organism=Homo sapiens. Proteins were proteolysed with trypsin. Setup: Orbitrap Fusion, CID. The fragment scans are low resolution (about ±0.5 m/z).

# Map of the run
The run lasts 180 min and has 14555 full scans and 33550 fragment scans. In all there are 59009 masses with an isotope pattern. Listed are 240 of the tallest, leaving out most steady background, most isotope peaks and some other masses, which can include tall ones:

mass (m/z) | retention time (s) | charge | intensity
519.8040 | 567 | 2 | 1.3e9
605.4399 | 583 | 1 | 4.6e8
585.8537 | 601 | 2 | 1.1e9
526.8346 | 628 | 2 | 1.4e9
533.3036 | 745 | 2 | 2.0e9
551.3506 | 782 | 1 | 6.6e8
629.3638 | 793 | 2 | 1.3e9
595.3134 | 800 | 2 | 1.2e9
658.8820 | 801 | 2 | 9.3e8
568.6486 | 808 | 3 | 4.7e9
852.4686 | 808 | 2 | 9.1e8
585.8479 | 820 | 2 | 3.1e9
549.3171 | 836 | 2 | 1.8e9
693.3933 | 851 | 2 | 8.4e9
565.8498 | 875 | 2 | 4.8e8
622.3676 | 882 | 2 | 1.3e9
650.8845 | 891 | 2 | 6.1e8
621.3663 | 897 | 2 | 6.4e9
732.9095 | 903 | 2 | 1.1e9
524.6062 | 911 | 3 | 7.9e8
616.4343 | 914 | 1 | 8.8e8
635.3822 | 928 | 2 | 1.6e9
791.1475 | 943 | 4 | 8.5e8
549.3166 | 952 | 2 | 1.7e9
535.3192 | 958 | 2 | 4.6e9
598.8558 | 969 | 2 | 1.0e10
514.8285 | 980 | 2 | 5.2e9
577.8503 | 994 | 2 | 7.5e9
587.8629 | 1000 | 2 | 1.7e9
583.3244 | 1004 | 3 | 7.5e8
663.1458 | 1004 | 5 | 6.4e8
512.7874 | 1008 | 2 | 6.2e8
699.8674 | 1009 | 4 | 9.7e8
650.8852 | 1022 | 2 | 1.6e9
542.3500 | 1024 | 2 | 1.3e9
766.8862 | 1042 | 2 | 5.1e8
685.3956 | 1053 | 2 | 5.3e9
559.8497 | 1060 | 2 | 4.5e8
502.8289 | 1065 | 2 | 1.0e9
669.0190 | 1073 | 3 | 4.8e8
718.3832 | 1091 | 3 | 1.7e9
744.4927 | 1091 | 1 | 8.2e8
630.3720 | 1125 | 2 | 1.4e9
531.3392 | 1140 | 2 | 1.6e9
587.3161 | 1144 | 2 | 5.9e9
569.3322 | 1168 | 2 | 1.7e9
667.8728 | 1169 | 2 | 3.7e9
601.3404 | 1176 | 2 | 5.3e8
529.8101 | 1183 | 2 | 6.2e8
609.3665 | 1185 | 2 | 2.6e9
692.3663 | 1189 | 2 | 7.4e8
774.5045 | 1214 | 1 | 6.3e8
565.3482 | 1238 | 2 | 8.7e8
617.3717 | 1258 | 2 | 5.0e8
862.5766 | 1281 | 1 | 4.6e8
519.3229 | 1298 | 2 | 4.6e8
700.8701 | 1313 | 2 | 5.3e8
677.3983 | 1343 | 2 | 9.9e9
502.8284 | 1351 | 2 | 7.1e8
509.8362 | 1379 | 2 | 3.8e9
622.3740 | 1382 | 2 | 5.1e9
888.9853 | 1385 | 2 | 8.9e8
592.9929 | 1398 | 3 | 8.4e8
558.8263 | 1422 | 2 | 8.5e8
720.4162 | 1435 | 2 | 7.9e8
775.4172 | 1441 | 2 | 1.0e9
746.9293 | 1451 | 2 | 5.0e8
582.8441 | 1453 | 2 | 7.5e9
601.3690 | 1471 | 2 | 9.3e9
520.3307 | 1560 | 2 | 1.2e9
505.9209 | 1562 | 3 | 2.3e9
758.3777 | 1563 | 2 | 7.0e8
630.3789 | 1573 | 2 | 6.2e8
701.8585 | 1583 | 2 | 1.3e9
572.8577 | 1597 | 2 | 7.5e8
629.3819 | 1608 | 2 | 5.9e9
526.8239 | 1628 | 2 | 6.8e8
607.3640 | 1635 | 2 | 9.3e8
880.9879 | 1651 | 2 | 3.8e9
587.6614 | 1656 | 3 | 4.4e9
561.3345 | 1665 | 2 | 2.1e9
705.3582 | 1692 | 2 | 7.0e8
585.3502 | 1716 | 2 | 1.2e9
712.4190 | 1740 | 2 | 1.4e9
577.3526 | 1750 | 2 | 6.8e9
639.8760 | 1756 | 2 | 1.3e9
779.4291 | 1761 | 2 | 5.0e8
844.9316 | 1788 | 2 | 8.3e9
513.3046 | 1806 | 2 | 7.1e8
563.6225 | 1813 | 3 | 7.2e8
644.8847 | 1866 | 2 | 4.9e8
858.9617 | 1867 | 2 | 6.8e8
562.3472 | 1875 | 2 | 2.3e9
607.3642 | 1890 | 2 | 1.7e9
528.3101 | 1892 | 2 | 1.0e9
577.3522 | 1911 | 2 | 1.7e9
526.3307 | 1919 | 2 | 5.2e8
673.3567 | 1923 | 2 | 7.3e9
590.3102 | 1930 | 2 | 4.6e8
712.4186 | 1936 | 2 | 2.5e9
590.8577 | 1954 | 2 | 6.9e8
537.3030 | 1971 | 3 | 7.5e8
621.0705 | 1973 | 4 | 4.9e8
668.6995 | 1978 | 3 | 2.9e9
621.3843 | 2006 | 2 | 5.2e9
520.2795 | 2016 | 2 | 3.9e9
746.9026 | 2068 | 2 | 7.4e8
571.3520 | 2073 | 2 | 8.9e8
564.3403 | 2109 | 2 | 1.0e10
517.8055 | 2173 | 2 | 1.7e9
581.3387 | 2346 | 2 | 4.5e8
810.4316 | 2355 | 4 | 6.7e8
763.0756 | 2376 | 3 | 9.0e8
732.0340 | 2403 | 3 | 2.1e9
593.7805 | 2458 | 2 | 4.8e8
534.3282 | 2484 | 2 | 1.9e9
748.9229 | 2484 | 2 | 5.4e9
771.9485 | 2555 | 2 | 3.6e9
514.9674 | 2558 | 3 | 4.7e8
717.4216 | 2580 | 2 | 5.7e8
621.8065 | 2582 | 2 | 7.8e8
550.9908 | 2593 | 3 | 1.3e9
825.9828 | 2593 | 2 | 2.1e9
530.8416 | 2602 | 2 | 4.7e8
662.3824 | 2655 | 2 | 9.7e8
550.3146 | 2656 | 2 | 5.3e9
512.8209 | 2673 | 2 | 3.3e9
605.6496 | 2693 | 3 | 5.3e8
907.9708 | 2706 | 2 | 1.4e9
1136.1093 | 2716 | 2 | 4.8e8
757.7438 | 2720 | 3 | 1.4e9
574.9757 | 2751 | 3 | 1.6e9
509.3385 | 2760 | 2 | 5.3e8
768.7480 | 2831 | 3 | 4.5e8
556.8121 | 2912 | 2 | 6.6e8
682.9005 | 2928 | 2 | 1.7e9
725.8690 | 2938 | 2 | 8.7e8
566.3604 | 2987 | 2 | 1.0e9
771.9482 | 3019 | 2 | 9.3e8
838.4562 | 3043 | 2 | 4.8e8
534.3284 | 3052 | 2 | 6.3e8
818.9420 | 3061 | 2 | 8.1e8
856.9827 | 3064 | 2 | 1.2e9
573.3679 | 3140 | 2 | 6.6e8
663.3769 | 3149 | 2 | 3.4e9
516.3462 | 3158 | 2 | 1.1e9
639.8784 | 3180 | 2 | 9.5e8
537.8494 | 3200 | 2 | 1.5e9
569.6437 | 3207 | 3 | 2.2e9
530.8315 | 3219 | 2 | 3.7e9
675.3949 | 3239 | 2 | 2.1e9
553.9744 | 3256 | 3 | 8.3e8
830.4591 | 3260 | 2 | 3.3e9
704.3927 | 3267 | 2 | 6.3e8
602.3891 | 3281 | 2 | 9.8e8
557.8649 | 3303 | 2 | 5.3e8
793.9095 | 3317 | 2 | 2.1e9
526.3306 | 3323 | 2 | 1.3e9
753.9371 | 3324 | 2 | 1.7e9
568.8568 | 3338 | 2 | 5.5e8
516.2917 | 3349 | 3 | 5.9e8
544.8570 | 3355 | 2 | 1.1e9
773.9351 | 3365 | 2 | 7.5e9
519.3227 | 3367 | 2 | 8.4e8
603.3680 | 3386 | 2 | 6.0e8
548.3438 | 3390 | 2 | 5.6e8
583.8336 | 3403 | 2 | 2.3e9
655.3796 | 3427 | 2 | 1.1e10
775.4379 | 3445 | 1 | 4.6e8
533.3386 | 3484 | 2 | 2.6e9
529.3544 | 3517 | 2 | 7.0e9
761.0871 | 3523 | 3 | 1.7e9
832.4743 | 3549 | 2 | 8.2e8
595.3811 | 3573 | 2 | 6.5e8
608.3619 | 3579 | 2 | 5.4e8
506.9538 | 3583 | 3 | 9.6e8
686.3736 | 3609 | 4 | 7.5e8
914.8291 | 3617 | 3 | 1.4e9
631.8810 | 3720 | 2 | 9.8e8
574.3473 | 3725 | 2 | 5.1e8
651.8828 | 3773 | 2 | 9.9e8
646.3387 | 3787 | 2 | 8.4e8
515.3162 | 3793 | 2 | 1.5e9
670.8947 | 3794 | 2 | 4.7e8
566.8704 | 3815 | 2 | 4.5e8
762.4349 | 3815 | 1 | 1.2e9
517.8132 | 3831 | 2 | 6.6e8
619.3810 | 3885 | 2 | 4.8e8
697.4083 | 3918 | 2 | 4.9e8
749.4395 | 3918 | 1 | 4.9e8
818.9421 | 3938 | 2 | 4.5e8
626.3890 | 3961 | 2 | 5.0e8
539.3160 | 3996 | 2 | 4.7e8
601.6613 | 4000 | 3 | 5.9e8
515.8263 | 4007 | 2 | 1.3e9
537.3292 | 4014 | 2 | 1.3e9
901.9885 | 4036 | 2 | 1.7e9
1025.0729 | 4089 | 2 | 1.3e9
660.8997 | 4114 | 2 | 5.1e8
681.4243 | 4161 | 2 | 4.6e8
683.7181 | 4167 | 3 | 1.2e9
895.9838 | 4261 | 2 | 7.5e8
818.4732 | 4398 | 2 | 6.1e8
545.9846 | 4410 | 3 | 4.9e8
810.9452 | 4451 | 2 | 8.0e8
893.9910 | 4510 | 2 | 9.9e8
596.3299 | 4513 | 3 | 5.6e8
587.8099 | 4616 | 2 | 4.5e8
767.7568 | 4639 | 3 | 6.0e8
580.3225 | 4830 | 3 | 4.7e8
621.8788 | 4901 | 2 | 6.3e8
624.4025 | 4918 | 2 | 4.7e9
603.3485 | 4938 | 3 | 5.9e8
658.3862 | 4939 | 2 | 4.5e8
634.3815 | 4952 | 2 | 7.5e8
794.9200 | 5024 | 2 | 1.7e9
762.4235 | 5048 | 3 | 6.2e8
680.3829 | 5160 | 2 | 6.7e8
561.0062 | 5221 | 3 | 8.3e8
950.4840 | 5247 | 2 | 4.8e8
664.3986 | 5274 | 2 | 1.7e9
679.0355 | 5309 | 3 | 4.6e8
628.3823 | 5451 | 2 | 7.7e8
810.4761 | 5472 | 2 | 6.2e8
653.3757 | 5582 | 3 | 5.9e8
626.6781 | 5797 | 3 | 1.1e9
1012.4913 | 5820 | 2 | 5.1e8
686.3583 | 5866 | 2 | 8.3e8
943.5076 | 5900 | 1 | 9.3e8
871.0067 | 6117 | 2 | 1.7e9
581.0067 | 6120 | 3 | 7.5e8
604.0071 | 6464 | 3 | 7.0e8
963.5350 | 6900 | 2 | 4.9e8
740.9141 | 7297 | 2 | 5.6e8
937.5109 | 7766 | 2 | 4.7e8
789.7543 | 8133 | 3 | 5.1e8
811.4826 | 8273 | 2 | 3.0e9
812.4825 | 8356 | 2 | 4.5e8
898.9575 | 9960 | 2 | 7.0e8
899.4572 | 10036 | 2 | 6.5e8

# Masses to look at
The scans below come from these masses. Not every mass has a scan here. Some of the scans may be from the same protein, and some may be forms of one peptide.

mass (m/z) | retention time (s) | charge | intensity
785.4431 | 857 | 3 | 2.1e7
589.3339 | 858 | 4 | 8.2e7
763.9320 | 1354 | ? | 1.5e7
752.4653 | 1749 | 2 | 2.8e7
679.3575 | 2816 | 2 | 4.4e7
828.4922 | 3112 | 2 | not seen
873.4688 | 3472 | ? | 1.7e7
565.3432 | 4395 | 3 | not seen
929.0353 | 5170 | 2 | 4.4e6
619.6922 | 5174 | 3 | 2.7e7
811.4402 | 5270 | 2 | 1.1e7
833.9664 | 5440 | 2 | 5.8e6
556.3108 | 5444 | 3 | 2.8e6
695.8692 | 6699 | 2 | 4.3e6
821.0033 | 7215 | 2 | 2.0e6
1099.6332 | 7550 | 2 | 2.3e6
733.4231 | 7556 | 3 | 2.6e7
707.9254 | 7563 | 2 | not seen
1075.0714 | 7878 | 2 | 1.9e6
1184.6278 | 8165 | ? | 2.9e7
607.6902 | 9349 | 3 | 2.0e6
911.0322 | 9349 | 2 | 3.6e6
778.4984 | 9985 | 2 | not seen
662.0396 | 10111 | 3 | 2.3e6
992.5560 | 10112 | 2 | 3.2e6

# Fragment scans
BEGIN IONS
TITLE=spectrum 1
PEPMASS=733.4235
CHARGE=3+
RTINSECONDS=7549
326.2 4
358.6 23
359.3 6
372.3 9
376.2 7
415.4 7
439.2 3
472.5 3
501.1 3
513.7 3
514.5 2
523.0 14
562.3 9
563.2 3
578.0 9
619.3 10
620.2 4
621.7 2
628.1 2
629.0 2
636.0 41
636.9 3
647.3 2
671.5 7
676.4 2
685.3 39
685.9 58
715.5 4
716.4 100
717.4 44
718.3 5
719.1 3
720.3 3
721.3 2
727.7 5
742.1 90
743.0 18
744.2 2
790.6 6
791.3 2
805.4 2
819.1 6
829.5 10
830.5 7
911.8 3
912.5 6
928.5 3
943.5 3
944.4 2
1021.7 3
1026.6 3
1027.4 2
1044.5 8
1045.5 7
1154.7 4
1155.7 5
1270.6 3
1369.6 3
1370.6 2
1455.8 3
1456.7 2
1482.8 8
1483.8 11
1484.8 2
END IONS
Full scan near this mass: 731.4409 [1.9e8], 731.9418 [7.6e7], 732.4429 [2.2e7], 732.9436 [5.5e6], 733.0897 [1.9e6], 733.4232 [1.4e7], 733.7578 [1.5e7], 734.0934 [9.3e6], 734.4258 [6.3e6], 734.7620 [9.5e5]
ID: (tmt)-RELDSITPEVLPGWK(tmt) (firm, 99%)
Source protein: MICOS complex subunit MIC60 (IMMT, Q16891)
Annotation: 716.4 -> y4, 742.1 -> b11++, 717.4 -> y4 iso1, 636.0 -> b9++, 685.3 -> b10++ or y10++, 358.6 -> y4++, 523.0 -> b7++, 829.5 -> y5, 619.3 -> y3, 372.3 -> b4++, 578.0 -> y8++, 562.3 -> y2, 1482.8 -> b11, 1044.5 -> b7, 376.2 -> y1, 790.6 -> b12++, 819.1 -> b13++, 1154.7 -> y8, 620.2 -> y3 iso1, 943.5 -> b6, 928.5 -> y6, 1369.6 -> b10, 1026.6 -> b7-H2O, 1455.8 -> y11, 1270.6 -> b9, 563.2 -> y2 iso1, 1370.6 -> b10 iso1, 1027.4 -> b7-H2O iso1, 1456.7 -> y11 iso1, 944.4 -> b6 iso1

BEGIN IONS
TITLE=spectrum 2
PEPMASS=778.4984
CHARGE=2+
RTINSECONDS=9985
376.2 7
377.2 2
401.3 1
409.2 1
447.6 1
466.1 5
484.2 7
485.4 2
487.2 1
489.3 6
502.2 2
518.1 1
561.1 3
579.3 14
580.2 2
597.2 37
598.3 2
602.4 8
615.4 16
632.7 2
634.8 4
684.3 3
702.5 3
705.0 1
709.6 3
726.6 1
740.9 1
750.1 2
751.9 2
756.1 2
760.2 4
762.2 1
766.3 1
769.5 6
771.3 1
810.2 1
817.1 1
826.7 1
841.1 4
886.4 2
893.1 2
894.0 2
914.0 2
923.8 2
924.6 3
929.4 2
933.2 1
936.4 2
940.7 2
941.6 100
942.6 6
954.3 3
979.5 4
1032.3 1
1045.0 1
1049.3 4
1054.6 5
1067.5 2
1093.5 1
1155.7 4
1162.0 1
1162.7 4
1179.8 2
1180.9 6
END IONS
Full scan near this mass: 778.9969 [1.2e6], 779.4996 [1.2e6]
ID: STVLTIPEIIIK(tmt) (firm, 99%)
Source protein: Coagulation factor XIII A chain (F13A1, P00488)
Annotation: 941.6 -> y6, 597.2 -> b6-H2O, 615.4 -> b6, 602.4 -> y3, 376.2 -> y1, 484.2 -> b5-H2O, 942.6 -> y6 iso1, 769.5 -> parent-H2O++, 489.3 -> y2, 1054.6 -> y7, 1155.7 -> y8, 1162.7 -> b11-H2O, 924.6 -> y6-NH3, 1067.5 -> b10, 936.4 -> b9-H2O, 598.3 -> b6-H2O iso1, 485.4 -> b5-H2O iso1, 377.2 -> y1 iso1

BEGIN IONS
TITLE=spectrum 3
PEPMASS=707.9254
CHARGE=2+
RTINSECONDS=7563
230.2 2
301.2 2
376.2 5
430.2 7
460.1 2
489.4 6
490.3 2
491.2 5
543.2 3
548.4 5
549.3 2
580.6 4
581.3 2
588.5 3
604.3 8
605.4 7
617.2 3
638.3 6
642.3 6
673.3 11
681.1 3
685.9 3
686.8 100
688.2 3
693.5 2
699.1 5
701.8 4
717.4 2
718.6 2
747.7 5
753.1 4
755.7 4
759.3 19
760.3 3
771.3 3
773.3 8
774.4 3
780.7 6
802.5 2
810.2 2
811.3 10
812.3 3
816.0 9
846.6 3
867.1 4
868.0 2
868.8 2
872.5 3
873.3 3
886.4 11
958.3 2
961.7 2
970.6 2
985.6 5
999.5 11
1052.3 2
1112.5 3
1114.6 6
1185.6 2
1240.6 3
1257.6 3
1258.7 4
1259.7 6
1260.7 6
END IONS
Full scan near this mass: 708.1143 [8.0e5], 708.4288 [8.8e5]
ID: (tmt)-AEITELILQR (firm, 99%)
Source protein: Transmembrane protein with metallophosphoesterase domain (TMPPE, Q6ZT21)
Annotation: 886.4 -> b6, 999.5 -> b7, 773.3 -> b5, 430.2 -> b2, 1114.6 -> y9, 642.3 -> y5, 985.6 -> y8, 1112.5 -> b8, 1240.6 -> b9, 872.5 -> y7, 774.4 -> b5 iso1, 543.2 -> b3, 771.3 -> y6, 301.2 -> b1

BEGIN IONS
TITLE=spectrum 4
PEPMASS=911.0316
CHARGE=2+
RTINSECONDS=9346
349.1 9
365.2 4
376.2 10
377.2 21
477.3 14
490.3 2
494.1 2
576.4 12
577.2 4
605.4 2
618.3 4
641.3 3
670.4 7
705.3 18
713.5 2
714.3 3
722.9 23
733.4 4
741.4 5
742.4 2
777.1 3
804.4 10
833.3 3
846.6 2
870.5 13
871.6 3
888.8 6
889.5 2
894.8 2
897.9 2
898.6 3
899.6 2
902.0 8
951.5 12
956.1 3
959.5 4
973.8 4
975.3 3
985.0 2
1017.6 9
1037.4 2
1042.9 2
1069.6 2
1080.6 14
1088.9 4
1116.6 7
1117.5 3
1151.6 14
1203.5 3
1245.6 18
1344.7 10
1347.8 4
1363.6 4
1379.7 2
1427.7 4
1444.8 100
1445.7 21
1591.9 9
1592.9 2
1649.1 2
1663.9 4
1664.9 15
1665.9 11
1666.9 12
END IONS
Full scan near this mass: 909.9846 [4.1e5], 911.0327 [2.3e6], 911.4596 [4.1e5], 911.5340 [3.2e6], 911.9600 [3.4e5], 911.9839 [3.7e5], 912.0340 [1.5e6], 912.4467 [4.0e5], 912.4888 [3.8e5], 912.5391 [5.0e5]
ID: (tmt)-LVYQIIEDAGNK(tmt) (good, 90%)
Source protein: DNA-directed RNA polymerase III subunit RPC6 (POLR3F, Q9H1D9)
Annotation: 705.3 -> a4, 376.2 -> y1, 902.0 -> parent-H2O++, 1427.7 -> b11-H2O, 959.5 -> b6, 618.3 -> y4, 1203.5 -> b8, 846.6 -> b5, 1379.7 -> y10, 605.4 -> b3, 490.3 -> y2

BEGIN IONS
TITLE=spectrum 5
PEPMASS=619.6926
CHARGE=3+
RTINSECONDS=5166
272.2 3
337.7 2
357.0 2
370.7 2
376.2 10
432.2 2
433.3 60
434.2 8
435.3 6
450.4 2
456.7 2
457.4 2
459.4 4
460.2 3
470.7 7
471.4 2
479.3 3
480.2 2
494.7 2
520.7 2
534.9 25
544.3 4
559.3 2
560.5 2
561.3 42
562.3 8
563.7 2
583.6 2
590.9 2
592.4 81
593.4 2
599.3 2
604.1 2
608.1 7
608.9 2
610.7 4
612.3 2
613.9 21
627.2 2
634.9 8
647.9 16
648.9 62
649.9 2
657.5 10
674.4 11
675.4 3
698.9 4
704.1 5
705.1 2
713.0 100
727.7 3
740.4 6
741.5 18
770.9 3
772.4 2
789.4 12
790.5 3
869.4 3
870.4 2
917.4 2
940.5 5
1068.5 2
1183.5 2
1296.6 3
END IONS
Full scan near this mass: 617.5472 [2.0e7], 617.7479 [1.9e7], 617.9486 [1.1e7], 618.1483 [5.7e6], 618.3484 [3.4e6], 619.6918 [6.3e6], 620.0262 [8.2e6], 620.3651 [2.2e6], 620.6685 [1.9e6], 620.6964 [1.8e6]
ID: (tmt)-IHFIEAQDLQGK(tmt) (firm, 99%)
Source protein: Extended synaptotagmin-2 (ESYT2, A0FGR8)
Annotation: 713.0 -> b10++, 592.4 -> b8++, 648.9 -> b9++, 433.3 -> y2, 561.3 -> y3, 534.9 -> b7++, 613.9 -> parent-H2O+++, 741.5 -> b11++, 789.4 -> y5, 674.4 -> y4, 376.2 -> y1, 657.5 -> y4-NH3, 434.2 -> y2 iso1, 562.3 -> y3 iso1, 470.7 -> b6++, 740.4 -> b4, 940.5 -> b6, 459.4 -> y6++, 544.3 -> y3-NH3, 869.4 -> b5, 790.5 -> y5 iso1, 1296.6 -> b9, 675.4 -> y4 iso1, 627.2 -> b3, 494.7 -> y7++, 559.3 -> y8++, 370.7 -> b4++, 917.4 -> y6, 772.4 -> y5-NH3, 1183.5 -> b8, 870.4 -> b5 iso1

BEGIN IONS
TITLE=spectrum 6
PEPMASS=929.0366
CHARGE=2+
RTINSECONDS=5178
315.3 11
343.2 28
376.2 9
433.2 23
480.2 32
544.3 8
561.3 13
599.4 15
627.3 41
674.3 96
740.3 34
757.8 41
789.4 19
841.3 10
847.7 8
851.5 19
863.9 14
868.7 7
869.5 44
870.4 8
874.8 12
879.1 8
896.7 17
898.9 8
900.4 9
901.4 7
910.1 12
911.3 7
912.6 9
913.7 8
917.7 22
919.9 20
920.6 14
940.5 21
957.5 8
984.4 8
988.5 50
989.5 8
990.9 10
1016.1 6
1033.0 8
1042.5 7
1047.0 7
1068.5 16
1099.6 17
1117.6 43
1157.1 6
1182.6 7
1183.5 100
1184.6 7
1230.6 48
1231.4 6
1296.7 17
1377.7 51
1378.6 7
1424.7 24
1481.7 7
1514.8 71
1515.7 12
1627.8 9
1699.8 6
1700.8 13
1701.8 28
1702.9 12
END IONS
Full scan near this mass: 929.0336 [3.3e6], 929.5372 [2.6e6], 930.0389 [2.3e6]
Same neutral mass as scan 5, in a different charge state and at about the same time. Shared peaks include that scan's b6, b8, b9, y1, y2, y3, y4 and y5.
ID: (tmt)-IHFIEAQDLQGK(tmt) (firm, 99%)
Source protein: Extended synaptotagmin-2 (ESYT2, A0FGR8)
Annotation: 1183.5 -> b8, 674.3 -> y4, 1514.8 -> y11, 1377.7 -> y10, 988.5 -> y7, 1230.6 -> y9, 869.5 -> b5, 1117.6 -> y8, 627.3 -> b3, 757.8 -> y11++, 740.3 -> b4, 480.2 -> b2, 343.2 -> b1, 1424.7 -> b10, 433.2 -> y2, 940.5 -> b6, 919.9 -> parent-H2O++, 789.4 -> y5, 851.5 -> b5-H2O, 1296.7 -> b9, 1099.6 -> y8-H2O, 1068.5 -> b7, 599.4 -> a3, 561.3 -> y3, 1515.7 -> y11 iso1, 315.3 -> a1, 376.2 -> y1, 900.4 -> y6-NH3, 989.5 -> y7 iso1, 544.3 -> y3-NH3, 870.4 -> b5 iso1, 1481.7 -> b11, 1184.6 -> b8 iso1, 1378.6 -> y10 iso1, 1231.4 -> y9 iso1

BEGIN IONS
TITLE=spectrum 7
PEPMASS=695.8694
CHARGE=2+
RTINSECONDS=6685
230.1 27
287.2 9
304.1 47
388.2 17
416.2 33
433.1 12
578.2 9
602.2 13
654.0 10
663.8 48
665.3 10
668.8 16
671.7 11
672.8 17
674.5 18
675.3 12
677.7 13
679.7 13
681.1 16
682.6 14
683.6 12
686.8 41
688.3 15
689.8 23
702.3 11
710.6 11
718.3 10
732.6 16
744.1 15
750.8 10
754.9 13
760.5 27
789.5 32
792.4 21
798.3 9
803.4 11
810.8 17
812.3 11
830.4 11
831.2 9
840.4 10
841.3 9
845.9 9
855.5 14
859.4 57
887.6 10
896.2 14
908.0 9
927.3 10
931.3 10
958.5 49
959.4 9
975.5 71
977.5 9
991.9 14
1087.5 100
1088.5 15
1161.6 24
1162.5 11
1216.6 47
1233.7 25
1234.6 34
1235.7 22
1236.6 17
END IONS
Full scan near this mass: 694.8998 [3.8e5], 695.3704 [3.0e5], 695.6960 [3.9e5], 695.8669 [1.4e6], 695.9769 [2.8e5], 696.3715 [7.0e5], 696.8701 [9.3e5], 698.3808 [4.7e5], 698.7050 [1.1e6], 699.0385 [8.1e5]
ID: (tmt)-WWSAVVEER (firm, 99%)
Source protein: Protein 4.2 (EPB42, P16452)
Annotation: 1087.5 -> b7, 975.5 -> y8, 859.4 -> b5, 958.5 -> b6, 1216.6 -> b8, 304.1 -> y2, 686.8 -> parent-H2O++, 416.2 -> b1, 789.5 -> y7, 760.5 -> b4, 388.2 -> a1, 1088.5 -> b7 iso1, 602.2 -> b2, 433.1 -> y3, 702.3 -> y6, 959.4 -> b6 iso1

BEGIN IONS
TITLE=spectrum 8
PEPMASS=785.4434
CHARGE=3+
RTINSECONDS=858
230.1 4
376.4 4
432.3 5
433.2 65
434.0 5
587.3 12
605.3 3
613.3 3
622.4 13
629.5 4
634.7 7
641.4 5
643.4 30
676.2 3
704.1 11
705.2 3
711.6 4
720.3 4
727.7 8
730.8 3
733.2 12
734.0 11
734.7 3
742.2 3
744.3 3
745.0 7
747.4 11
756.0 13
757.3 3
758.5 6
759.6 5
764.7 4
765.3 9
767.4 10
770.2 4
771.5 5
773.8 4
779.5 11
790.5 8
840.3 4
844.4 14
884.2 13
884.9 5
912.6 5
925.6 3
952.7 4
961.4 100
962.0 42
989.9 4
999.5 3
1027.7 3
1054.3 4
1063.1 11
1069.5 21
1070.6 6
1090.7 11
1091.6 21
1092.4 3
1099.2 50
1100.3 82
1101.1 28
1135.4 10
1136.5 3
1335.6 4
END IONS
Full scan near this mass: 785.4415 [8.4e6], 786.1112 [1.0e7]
ID: (tmt)-K(tmt)AEGGGGGGRPGAPAAGDGK(tmt) (firm, 99%)
Source protein: Heterogeneous nuclear ribonucleoprotein U (HNRNPU, Q00839)
Annotation: 961.4 -> b18++, 433.2 -> y2, 643.4 -> b10++, 1069.5 -> y10, 844.4 -> y7 or b4, 756.0 -> y16++ or b13++, 884.2 -> y19++, 587.3 -> b1, 747.4 -> y6, 779.5 -> parent-H2O+++, 1070.6 -> y10 iso1, 434.0 -> y2 iso1, 989.9 -> b19++, 720.3 -> b12++, 613.3 -> y11++, 676.2 -> y5, 605.3 -> y4

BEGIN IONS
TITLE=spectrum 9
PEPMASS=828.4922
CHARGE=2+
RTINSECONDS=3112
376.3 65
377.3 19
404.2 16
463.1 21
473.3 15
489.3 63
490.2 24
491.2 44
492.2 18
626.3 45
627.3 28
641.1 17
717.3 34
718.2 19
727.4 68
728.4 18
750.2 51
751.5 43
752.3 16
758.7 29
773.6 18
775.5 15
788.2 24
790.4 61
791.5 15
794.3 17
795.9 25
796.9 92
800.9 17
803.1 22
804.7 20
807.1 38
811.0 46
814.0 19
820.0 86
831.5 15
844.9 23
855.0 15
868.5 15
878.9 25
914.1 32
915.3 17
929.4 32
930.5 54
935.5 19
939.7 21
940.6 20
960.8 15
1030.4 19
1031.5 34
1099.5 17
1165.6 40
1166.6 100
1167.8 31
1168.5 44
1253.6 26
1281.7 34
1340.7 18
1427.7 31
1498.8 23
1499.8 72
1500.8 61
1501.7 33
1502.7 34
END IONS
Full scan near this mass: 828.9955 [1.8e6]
ID: (tmt)-SSSPELVTHLK(tmt) (firm, 99%)
Source protein: Rho GTPase-activating protein 1 (ARHGAP1, Q07960)
Annotation: 727.4 -> y4, 376.3 -> y1, 489.3 -> y2, 626.3 -> y3, 491.2 -> b3, 1165.6 -> y8, 717.3 -> b5, 929.4 -> b7, 490.2 -> y2 iso1, 939.7 -> y6, 463.1 -> a3, 1030.4 -> b8, 377.3 -> y1 iso1, 718.2 -> b5 iso1, 492.2 -> b3 iso1, 728.4 -> y4 iso1, 404.2 -> b2, 473.3 -> b3-H2O

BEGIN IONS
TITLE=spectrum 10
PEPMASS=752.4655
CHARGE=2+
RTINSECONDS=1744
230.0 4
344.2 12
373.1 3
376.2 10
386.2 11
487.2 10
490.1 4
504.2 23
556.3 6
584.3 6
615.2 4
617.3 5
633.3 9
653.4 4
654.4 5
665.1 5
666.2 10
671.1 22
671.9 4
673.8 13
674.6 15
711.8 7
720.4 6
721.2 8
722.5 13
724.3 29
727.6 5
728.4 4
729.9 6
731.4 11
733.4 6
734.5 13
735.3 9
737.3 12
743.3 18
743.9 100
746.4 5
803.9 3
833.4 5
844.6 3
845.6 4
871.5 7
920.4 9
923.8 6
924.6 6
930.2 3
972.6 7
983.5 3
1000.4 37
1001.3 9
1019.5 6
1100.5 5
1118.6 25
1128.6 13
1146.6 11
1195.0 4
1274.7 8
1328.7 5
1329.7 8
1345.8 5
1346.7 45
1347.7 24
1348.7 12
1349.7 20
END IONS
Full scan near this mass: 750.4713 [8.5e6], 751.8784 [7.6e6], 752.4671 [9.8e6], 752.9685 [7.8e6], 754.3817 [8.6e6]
ID: (tmt)-RVVSSIEQK(tmt) (firm, 99%)
Source protein: 14-3-3 protein zeta/delta (YWHAZ, P63104)
Annotation: 1000.4 -> b7, 1118.6 -> y8, 504.2 -> y2, 743.3 -> parent-H2O++, 1128.6 -> b8, 386.2 -> b1, 376.2 -> y1, 487.2 -> y2-NH3, 920.4 -> y6, 1001.3 -> b7 iso1, 633.3 -> y3, 871.5 -> b6, 972.6 -> a7, 556.3 -> a3, 1019.5 -> y7, 584.3 -> b3, 654.4 -> b4-NH3, 746.4 -> y4, 833.4 -> y5, 653.4 -> b4-H2O, 615.2 -> y3-H2O, 983.5 -> b7-NH3

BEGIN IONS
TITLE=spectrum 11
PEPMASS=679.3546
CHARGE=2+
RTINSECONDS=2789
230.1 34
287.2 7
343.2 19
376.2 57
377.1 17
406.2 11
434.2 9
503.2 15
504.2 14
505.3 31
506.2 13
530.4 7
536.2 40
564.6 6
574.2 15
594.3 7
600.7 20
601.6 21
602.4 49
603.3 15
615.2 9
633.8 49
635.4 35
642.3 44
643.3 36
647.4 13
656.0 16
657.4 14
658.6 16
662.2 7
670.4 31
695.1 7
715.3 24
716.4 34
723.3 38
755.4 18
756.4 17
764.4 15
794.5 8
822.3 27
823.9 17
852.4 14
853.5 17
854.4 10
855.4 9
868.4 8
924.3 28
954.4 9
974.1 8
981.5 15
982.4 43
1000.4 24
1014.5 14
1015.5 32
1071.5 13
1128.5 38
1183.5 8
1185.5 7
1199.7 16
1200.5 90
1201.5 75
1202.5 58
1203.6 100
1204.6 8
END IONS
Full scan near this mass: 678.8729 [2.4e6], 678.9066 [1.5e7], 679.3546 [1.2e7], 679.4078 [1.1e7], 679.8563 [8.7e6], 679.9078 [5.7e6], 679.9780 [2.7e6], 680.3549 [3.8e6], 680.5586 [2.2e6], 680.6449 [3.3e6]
ID: (tmt)-QAAAANPENSR (tentative, 60%); alternatively (tmt)-FEMESEK(tmt) (speculative, 5%)
Source protein: Glial cell line-derived neurotrophic factor (GDNF, P39905), if the peptide is right
Annotation for the leading candidate: 376.2 -> y3, 602.4 -> y5, 642.3 -> b5, 982.4 -> b8, 716.4 -> y6, 505.3 -> y4, 670.4 -> parent-H2O++, 1000.4 -> y10, 377.1 -> y3 iso1, 853.5 -> b7, 603.3 -> y5 iso1, 506.2 -> y4 iso1, 854.4 -> b7 iso1, 1183.5 -> b10

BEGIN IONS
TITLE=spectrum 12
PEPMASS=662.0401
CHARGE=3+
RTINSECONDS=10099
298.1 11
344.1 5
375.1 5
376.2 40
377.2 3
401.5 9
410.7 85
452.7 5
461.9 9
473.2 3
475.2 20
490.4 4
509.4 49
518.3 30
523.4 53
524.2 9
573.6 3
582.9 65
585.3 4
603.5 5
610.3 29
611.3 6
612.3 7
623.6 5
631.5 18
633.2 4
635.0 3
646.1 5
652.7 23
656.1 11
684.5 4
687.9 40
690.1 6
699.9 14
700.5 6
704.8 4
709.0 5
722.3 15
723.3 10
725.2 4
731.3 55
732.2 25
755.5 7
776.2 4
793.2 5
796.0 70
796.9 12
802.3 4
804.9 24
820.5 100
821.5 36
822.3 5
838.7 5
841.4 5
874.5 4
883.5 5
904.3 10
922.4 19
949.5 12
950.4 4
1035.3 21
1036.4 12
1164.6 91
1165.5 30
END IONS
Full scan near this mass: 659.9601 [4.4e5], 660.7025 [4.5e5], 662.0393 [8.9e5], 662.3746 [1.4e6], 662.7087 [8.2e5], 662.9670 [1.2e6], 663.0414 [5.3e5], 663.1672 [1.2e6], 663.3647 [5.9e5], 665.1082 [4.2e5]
ID: (tmt)-ETFDVTLEPLSFK(tmt) (firm, 99%)
Source protein: Coagulation factor XIII A chain (F13A1, P00488)
Annotation: 820.5 -> y5, 1164.6 -> b8, 410.7 -> y5++, 796.0 -> b12-H2O++, 731.3 -> b11++, 523.4 -> y2, 509.4 -> b7-H2O++, 687.9 -> b10++, 376.2 -> y1, 518.3 -> b7++, 1165.5 -> b8 iso1, 610.3 -> y3, 475.2 -> y6++, 922.4 -> b6, 631.5 -> b9++, 722.3 -> b4, 949.5 -> y6, 656.1 -> parent-H2O+++, 524.2 -> y2 iso1, 461.9 -> b6++, 611.3 -> y3 iso1, 452.7 -> b6-H2O++, 950.4 -> y6 iso1, 377.2 -> y1 iso1

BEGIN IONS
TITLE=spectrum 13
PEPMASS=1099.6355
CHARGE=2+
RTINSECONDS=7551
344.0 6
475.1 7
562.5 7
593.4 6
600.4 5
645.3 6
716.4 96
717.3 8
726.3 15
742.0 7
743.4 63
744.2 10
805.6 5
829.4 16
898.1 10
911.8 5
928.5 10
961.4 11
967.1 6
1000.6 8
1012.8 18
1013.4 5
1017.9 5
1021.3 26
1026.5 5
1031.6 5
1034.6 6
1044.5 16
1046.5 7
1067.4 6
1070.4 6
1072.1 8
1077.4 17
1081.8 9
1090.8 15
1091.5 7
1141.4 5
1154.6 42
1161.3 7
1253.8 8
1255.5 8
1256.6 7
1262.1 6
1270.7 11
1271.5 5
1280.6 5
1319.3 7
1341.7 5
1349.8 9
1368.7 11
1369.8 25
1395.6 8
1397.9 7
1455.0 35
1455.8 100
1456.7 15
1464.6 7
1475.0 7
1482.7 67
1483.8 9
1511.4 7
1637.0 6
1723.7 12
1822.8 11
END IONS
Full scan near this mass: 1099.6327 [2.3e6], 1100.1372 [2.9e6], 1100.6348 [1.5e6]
The same neutral mass as scan 1, at another charge and at about the same time. Shared peaks include scan 1's b9, b10, b11, y4, y5, y6, y8 and y11.
ID: (tmt)-RELDSITPEVLPGWK(tmt) (firm, 99%)
Source protein: MICOS complex subunit MIC60 (IMMT, Q16891)
Annotation: 1455.8 -> y11, 716.4 -> y4, 1482.7 -> b11, 743.4 -> b4, 1154.6 -> y8, 1369.8 -> b10, 829.4 -> y5, 1044.5 -> b7, 726.3 -> b4-NH3, 1090.8 -> parent-H2O++, 1456.7 -> y11 iso1, 1270.7 -> b9, 1822.8 -> b14, 1368.7 -> y10, 928.5 -> y6, 898.1 -> y14-H2O++, 1483.8 -> b11 iso1, 1255.5 -> y9, 717.3 -> y4 iso1, 1256.6 -> y9 iso1, 1637.0 -> b13, 1341.7 -> a10, 600.4 -> a3, 1026.5 -> b7-H2O

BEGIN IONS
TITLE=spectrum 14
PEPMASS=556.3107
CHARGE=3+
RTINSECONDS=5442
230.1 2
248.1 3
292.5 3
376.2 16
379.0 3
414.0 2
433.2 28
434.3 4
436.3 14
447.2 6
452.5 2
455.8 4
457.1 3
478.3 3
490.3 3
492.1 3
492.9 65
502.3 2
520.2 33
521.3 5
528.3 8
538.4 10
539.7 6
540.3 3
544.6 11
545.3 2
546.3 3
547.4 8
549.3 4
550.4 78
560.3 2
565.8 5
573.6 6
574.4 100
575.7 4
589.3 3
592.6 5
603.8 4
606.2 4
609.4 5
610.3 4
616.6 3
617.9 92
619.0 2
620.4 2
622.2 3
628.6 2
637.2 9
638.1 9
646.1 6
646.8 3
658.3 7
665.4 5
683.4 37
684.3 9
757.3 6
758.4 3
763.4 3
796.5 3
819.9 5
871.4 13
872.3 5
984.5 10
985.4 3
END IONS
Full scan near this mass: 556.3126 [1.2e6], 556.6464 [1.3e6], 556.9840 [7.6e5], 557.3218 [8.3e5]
ID: (tmt)-APEMVNLYSGK(tmt) (firm, 99%)
Source protein: AP2-associated protein kinase 1 (AAK1, Q2M2I8)
Annotation: 574.4 -> b8++, 617.9 -> b9++, 550.4 -> parent-H2O+++, 492.9 -> b7++, 683.4 -> y4, 520.2 -> y3, 433.2 -> y2, 376.2 -> y1, 436.3 -> b6++, 871.4 -> b6, 984.5 -> b7, 684.3 -> y4 iso1, 637.2 -> b10-H2O++, 658.3 -> b4, 757.3 -> b5, 521.3 -> y3 iso1, 872.3 -> b6 iso1, 434.3 -> y2 iso1, 455.8 -> y6++, 985.4 -> b7 iso1, 758.4 -> b5 iso1, 796.5 -> y5, 502.3 -> y3-H2O

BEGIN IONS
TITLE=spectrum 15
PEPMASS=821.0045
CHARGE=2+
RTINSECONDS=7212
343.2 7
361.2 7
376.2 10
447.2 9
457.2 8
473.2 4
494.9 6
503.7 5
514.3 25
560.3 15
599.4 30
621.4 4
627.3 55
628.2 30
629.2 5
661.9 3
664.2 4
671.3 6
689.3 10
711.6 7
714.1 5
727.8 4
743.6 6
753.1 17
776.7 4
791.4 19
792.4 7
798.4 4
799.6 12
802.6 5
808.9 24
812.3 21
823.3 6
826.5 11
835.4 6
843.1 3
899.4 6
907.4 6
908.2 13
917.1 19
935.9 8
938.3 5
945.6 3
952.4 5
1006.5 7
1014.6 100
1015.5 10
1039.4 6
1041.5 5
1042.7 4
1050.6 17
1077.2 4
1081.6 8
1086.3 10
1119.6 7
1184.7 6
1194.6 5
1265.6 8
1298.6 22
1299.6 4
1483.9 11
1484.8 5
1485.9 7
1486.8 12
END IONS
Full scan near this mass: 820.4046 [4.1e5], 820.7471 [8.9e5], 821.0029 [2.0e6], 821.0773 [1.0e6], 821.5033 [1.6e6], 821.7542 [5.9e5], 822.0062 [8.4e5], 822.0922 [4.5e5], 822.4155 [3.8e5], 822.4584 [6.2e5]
ID: (tmt)-INGIPVEELAK(tmt) (firm, 99%)
Source protein: Neural cell adhesion molecule L1 (L1CAM, P32004)
Annotation: 1014.6 -> y7, 627.3 -> b4, 628.2 -> b4 iso1, 599.4 -> a4, 514.3 -> b3, 1298.6 -> y10, 812.3 -> parent-H2O++, 560.3 -> y3, 376.2 -> y1, 689.3 -> y4, 1015.5 -> y7 iso1, 447.2 -> y2, 1081.6 -> b8, 457.2 -> b2, 1265.6 -> b10, 343.2 -> b1, 671.3 -> y4-H2O, 1184.7 -> y9, 899.4 -> y6-H2O, 952.4 -> b7, 1194.6 -> b9, 1299.6 -> y10 iso1

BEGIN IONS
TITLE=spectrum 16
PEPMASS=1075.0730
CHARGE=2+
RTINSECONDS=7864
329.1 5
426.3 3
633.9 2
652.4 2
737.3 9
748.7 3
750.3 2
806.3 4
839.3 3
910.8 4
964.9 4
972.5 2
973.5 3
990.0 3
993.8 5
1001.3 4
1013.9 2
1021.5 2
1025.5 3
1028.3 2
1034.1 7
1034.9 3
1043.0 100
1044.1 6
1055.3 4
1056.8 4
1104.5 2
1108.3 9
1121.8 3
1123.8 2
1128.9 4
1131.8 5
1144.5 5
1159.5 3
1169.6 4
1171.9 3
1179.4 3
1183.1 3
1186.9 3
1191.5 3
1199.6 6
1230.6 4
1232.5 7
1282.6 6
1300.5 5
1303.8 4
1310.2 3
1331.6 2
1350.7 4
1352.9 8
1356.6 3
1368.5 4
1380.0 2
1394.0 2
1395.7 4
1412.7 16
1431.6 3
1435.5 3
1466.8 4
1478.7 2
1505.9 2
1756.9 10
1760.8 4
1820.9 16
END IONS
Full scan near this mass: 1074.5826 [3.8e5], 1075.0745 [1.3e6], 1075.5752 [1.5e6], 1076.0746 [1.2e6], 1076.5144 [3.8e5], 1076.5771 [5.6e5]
ID: (tmt)-VPLSQLLTSEDM(ox)TVSQR (good, 90%)
Source protein: Extended synaptotagmin-2 (ESYT2, A0FGR8)
Annotation: 1820.9 -> y16, 1412.7 -> b11, 737.3 -> y6, 1282.6 -> y11, 329.1 -> b1, 1169.6 -> y10, 426.3 -> b2

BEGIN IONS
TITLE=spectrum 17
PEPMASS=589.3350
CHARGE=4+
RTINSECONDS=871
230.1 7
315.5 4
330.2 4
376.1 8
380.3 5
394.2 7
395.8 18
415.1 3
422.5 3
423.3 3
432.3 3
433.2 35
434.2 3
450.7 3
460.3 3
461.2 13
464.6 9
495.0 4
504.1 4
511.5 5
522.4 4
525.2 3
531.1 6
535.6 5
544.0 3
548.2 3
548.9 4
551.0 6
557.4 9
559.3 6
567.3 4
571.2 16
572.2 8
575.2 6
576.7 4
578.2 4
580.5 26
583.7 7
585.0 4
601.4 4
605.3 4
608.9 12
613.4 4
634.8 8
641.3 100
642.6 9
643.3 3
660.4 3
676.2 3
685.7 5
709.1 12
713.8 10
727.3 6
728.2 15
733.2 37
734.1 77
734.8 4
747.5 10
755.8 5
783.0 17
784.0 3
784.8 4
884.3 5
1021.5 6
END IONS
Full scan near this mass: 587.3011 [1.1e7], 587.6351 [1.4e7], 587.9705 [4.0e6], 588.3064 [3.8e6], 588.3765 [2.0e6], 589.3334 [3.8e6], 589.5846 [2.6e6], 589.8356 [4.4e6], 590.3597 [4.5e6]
The same neutral mass as scan 8, at another charge and at about the same time. The peaks in common include scan 8's b10++, y2, y4, y5 and y11++.
ID: (tmt)-K(tmt)AEGGGGGGRPGAPAAGDGK(tmt) (firm, 99%)
Source protein: Heterogeneous nuclear ribonucleoprotein U (HNRNPU, Q00839)
Annotation: 641.3 -> b18+++ or b2-NH3, 433.2 -> y2, 634.8 -> b10-NH3++ or b10-H2O++, 376.1 -> y1, 727.3 -> y15++, 559.3 -> a1, 613.4 -> y11++, 605.3 -> y4, 676.2 -> y5, 643.3 -> b10++, 434.2 -> y2 iso1, 548.2 -> y3

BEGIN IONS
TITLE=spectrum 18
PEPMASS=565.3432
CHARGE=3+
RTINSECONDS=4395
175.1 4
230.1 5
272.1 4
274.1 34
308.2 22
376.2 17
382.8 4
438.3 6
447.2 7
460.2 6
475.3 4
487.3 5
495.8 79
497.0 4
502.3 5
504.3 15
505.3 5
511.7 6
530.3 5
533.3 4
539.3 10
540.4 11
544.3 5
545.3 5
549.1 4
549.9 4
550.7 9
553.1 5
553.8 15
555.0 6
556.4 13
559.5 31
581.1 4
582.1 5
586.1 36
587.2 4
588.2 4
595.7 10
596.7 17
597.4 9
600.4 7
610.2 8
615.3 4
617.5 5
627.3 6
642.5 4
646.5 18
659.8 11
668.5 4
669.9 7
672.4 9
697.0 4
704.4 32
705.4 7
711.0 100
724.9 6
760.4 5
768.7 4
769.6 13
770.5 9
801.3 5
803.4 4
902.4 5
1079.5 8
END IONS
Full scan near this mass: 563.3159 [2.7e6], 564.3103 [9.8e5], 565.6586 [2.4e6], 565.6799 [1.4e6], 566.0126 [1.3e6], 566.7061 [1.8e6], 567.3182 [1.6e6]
ID: (tmt)-RPLPVTEGLVEVR (firm, 99%)
Source protein: Lysyl oxidase homolog 3 (LOXL3, P58215)
Annotation: 711.0 -> b11++, 274.1 -> y2, 559.5 -> parent-H2O+++, 308.2 -> y5++, 646.5 -> b10++, 596.7 -> b9++, 540.4 -> b8++, 672.4 -> y6, 1079.5 -> b8, 447.2 -> b6++, 902.4 -> y8, 760.4 -> b12++, 801.3 -> y7, 502.3 -> y4, 615.3 -> y5, 175.1 -> y1

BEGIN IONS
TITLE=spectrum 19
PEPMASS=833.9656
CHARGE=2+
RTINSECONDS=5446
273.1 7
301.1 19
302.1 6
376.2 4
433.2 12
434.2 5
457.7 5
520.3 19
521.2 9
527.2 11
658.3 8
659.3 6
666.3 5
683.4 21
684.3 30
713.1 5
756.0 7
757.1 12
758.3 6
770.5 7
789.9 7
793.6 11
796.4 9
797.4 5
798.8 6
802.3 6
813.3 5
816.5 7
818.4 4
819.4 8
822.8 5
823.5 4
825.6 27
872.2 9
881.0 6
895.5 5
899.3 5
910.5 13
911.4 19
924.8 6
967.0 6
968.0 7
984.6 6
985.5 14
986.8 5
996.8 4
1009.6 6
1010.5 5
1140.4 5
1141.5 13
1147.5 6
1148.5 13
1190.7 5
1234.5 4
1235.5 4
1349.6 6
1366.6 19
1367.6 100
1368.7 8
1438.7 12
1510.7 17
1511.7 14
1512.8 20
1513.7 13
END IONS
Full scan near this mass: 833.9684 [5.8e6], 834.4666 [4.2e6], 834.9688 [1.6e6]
The same neutral mass as scan 14, in a different charge state and at about the same time. Recurring here: scan 14's b4, b7, y1, y2, y3, y4 and y5.
ID: (tmt)-APEMVNLYSGK(tmt) (firm, 99%)
Source protein: AP2-associated protein kinase 1 (AAK1, Q2M2I8)
Annotation: 684.3 -> y10++, 683.4 -> y4, 301.1 -> b1, 520.3 -> y3, 1366.6 -> y10, 910.5 -> y6, 433.2 -> y2, 527.2 -> b3, 796.4 -> y5, 658.3 -> b4, 273.1 -> a1, 984.6 -> b7, 1349.6 -> y10-NH3, 1147.5 -> b8, 1009.6 -> y7, 1140.4 -> y8, 434.2 -> y2 iso1, 797.4 -> y5 iso1, 666.3 -> y4-NH3, 376.2 -> y1, 1234.5 -> b9

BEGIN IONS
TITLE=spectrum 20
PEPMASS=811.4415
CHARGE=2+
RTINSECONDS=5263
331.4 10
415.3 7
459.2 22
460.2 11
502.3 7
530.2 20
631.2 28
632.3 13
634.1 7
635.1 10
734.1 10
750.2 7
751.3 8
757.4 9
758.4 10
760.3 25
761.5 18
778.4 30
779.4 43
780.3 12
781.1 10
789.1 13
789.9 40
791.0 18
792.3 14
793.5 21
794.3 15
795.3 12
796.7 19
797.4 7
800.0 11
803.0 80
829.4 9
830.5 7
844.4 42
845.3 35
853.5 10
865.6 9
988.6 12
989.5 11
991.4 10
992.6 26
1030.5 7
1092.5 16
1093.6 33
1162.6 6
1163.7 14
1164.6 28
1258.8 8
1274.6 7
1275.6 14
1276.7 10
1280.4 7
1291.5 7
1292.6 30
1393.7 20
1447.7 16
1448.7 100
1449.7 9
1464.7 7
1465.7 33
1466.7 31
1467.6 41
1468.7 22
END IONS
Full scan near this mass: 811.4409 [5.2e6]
ID: (tmt)-TQATFPISSLGDR (firm, 99%)
Source protein: Protein 4.2 (EPB42, P16452)
Annotation: 844.4 -> y8, 778.4 -> b5, 631.2 -> b4, 760.3 -> b5-H2O, 459.2 -> b2, 530.2 -> b3 or y5-NH3, 1092.5 -> y10, 1447.7 -> b12, 1275.6 -> b10, 1163.7 -> y11, 632.3 -> b4 iso1, 988.6 -> b7, 460.2 -> y4, 991.4 -> y9, 1276.7 -> b10 iso1, 502.3 -> a3, 634.1 -> y6, 1291.5 -> y12, 1274.6 -> y12-NH3, 1162.6 -> b9

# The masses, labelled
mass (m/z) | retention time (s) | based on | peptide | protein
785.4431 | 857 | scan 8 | (tmt)-K(tmt)AEGGGGGGRPGAPAAGDGK(tmt) | HNRNPU
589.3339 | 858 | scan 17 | (tmt)-K(tmt)AEGGGGGGRPGAPAAGDGK(tmt) | HNRNPU
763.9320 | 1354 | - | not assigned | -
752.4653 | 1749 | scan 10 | (tmt)-RVVSSIEQK(tmt) | YWHAZ
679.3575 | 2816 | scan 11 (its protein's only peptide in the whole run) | (tmt)-QAAAANPENSR (uncertain) | GDNF, if the peptide is right (rests on one peptide)
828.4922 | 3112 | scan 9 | (tmt)-SSSPELVTHLK(tmt) | ARHGAP1
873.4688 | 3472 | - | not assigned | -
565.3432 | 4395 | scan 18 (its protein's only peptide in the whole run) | (tmt)-RPLPVTEGLVEVR | LOXL3 (rests on one peptide)
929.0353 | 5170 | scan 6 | (tmt)-IHFIEAQDLQGK(tmt) | ESYT2
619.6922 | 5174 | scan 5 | (tmt)-IHFIEAQDLQGK(tmt) | ESYT2
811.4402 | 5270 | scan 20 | (tmt)-TQATFPISSLGDR | EPB42
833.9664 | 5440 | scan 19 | (tmt)-APEMVNLYSGK(tmt) | AAK1
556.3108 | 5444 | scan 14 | (tmt)-APEMVNLYSGK(tmt) | AAK1
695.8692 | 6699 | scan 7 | (tmt)-WWSAVVEER | EPB42
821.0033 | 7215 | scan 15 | (tmt)-INGIPVEELAK(tmt) | L1CAM
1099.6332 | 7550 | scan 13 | (tmt)-RELDSITPEVLPGWK(tmt) | IMMT
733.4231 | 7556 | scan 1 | (tmt)-RELDSITPEVLPGWK(tmt) | IMMT
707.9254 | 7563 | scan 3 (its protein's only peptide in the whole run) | (tmt)-AEITELILQR | TMPPE (rests on one peptide)
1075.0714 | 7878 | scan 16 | (tmt)-VPLSQLLTSEDM(ox)TVSQR | ESYT2
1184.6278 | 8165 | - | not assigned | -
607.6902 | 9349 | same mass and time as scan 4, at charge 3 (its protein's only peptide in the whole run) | (tmt)-LVYQIIEDAGNK(tmt) | POLR3F (rests on one peptide)
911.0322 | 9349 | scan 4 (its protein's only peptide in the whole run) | (tmt)-LVYQIIEDAGNK(tmt) | POLR3F (rests on one peptide)
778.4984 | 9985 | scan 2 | STVLTIPEIIIK(tmt) | F13A1
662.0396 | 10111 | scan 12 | (tmt)-ETFDVTLEPLSFK(tmt) | F13A1
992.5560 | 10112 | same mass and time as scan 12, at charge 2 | (tmt)-ETFDVTLEPLSFK(tmt) | F13A1

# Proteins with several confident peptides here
- Scans 2 and 12: 2 peptides of Coagulation factor XIII A chain (F13A1, P00488). These scans cover residues 572-584 and 625-636 of its 732 residues.
- Scans 5, 6 and 16: 2 peptides of Extended synaptotagmin-2 (ESYT2, A0FGR8). These scans cover residues 389-400 and 618-634 of its 921 residues.
- Scans 7 and 20: 2 peptides of Protein 4.2 (EPB42, P16452). These scans cover residues 75-87 and 89-97 of its 691 residues.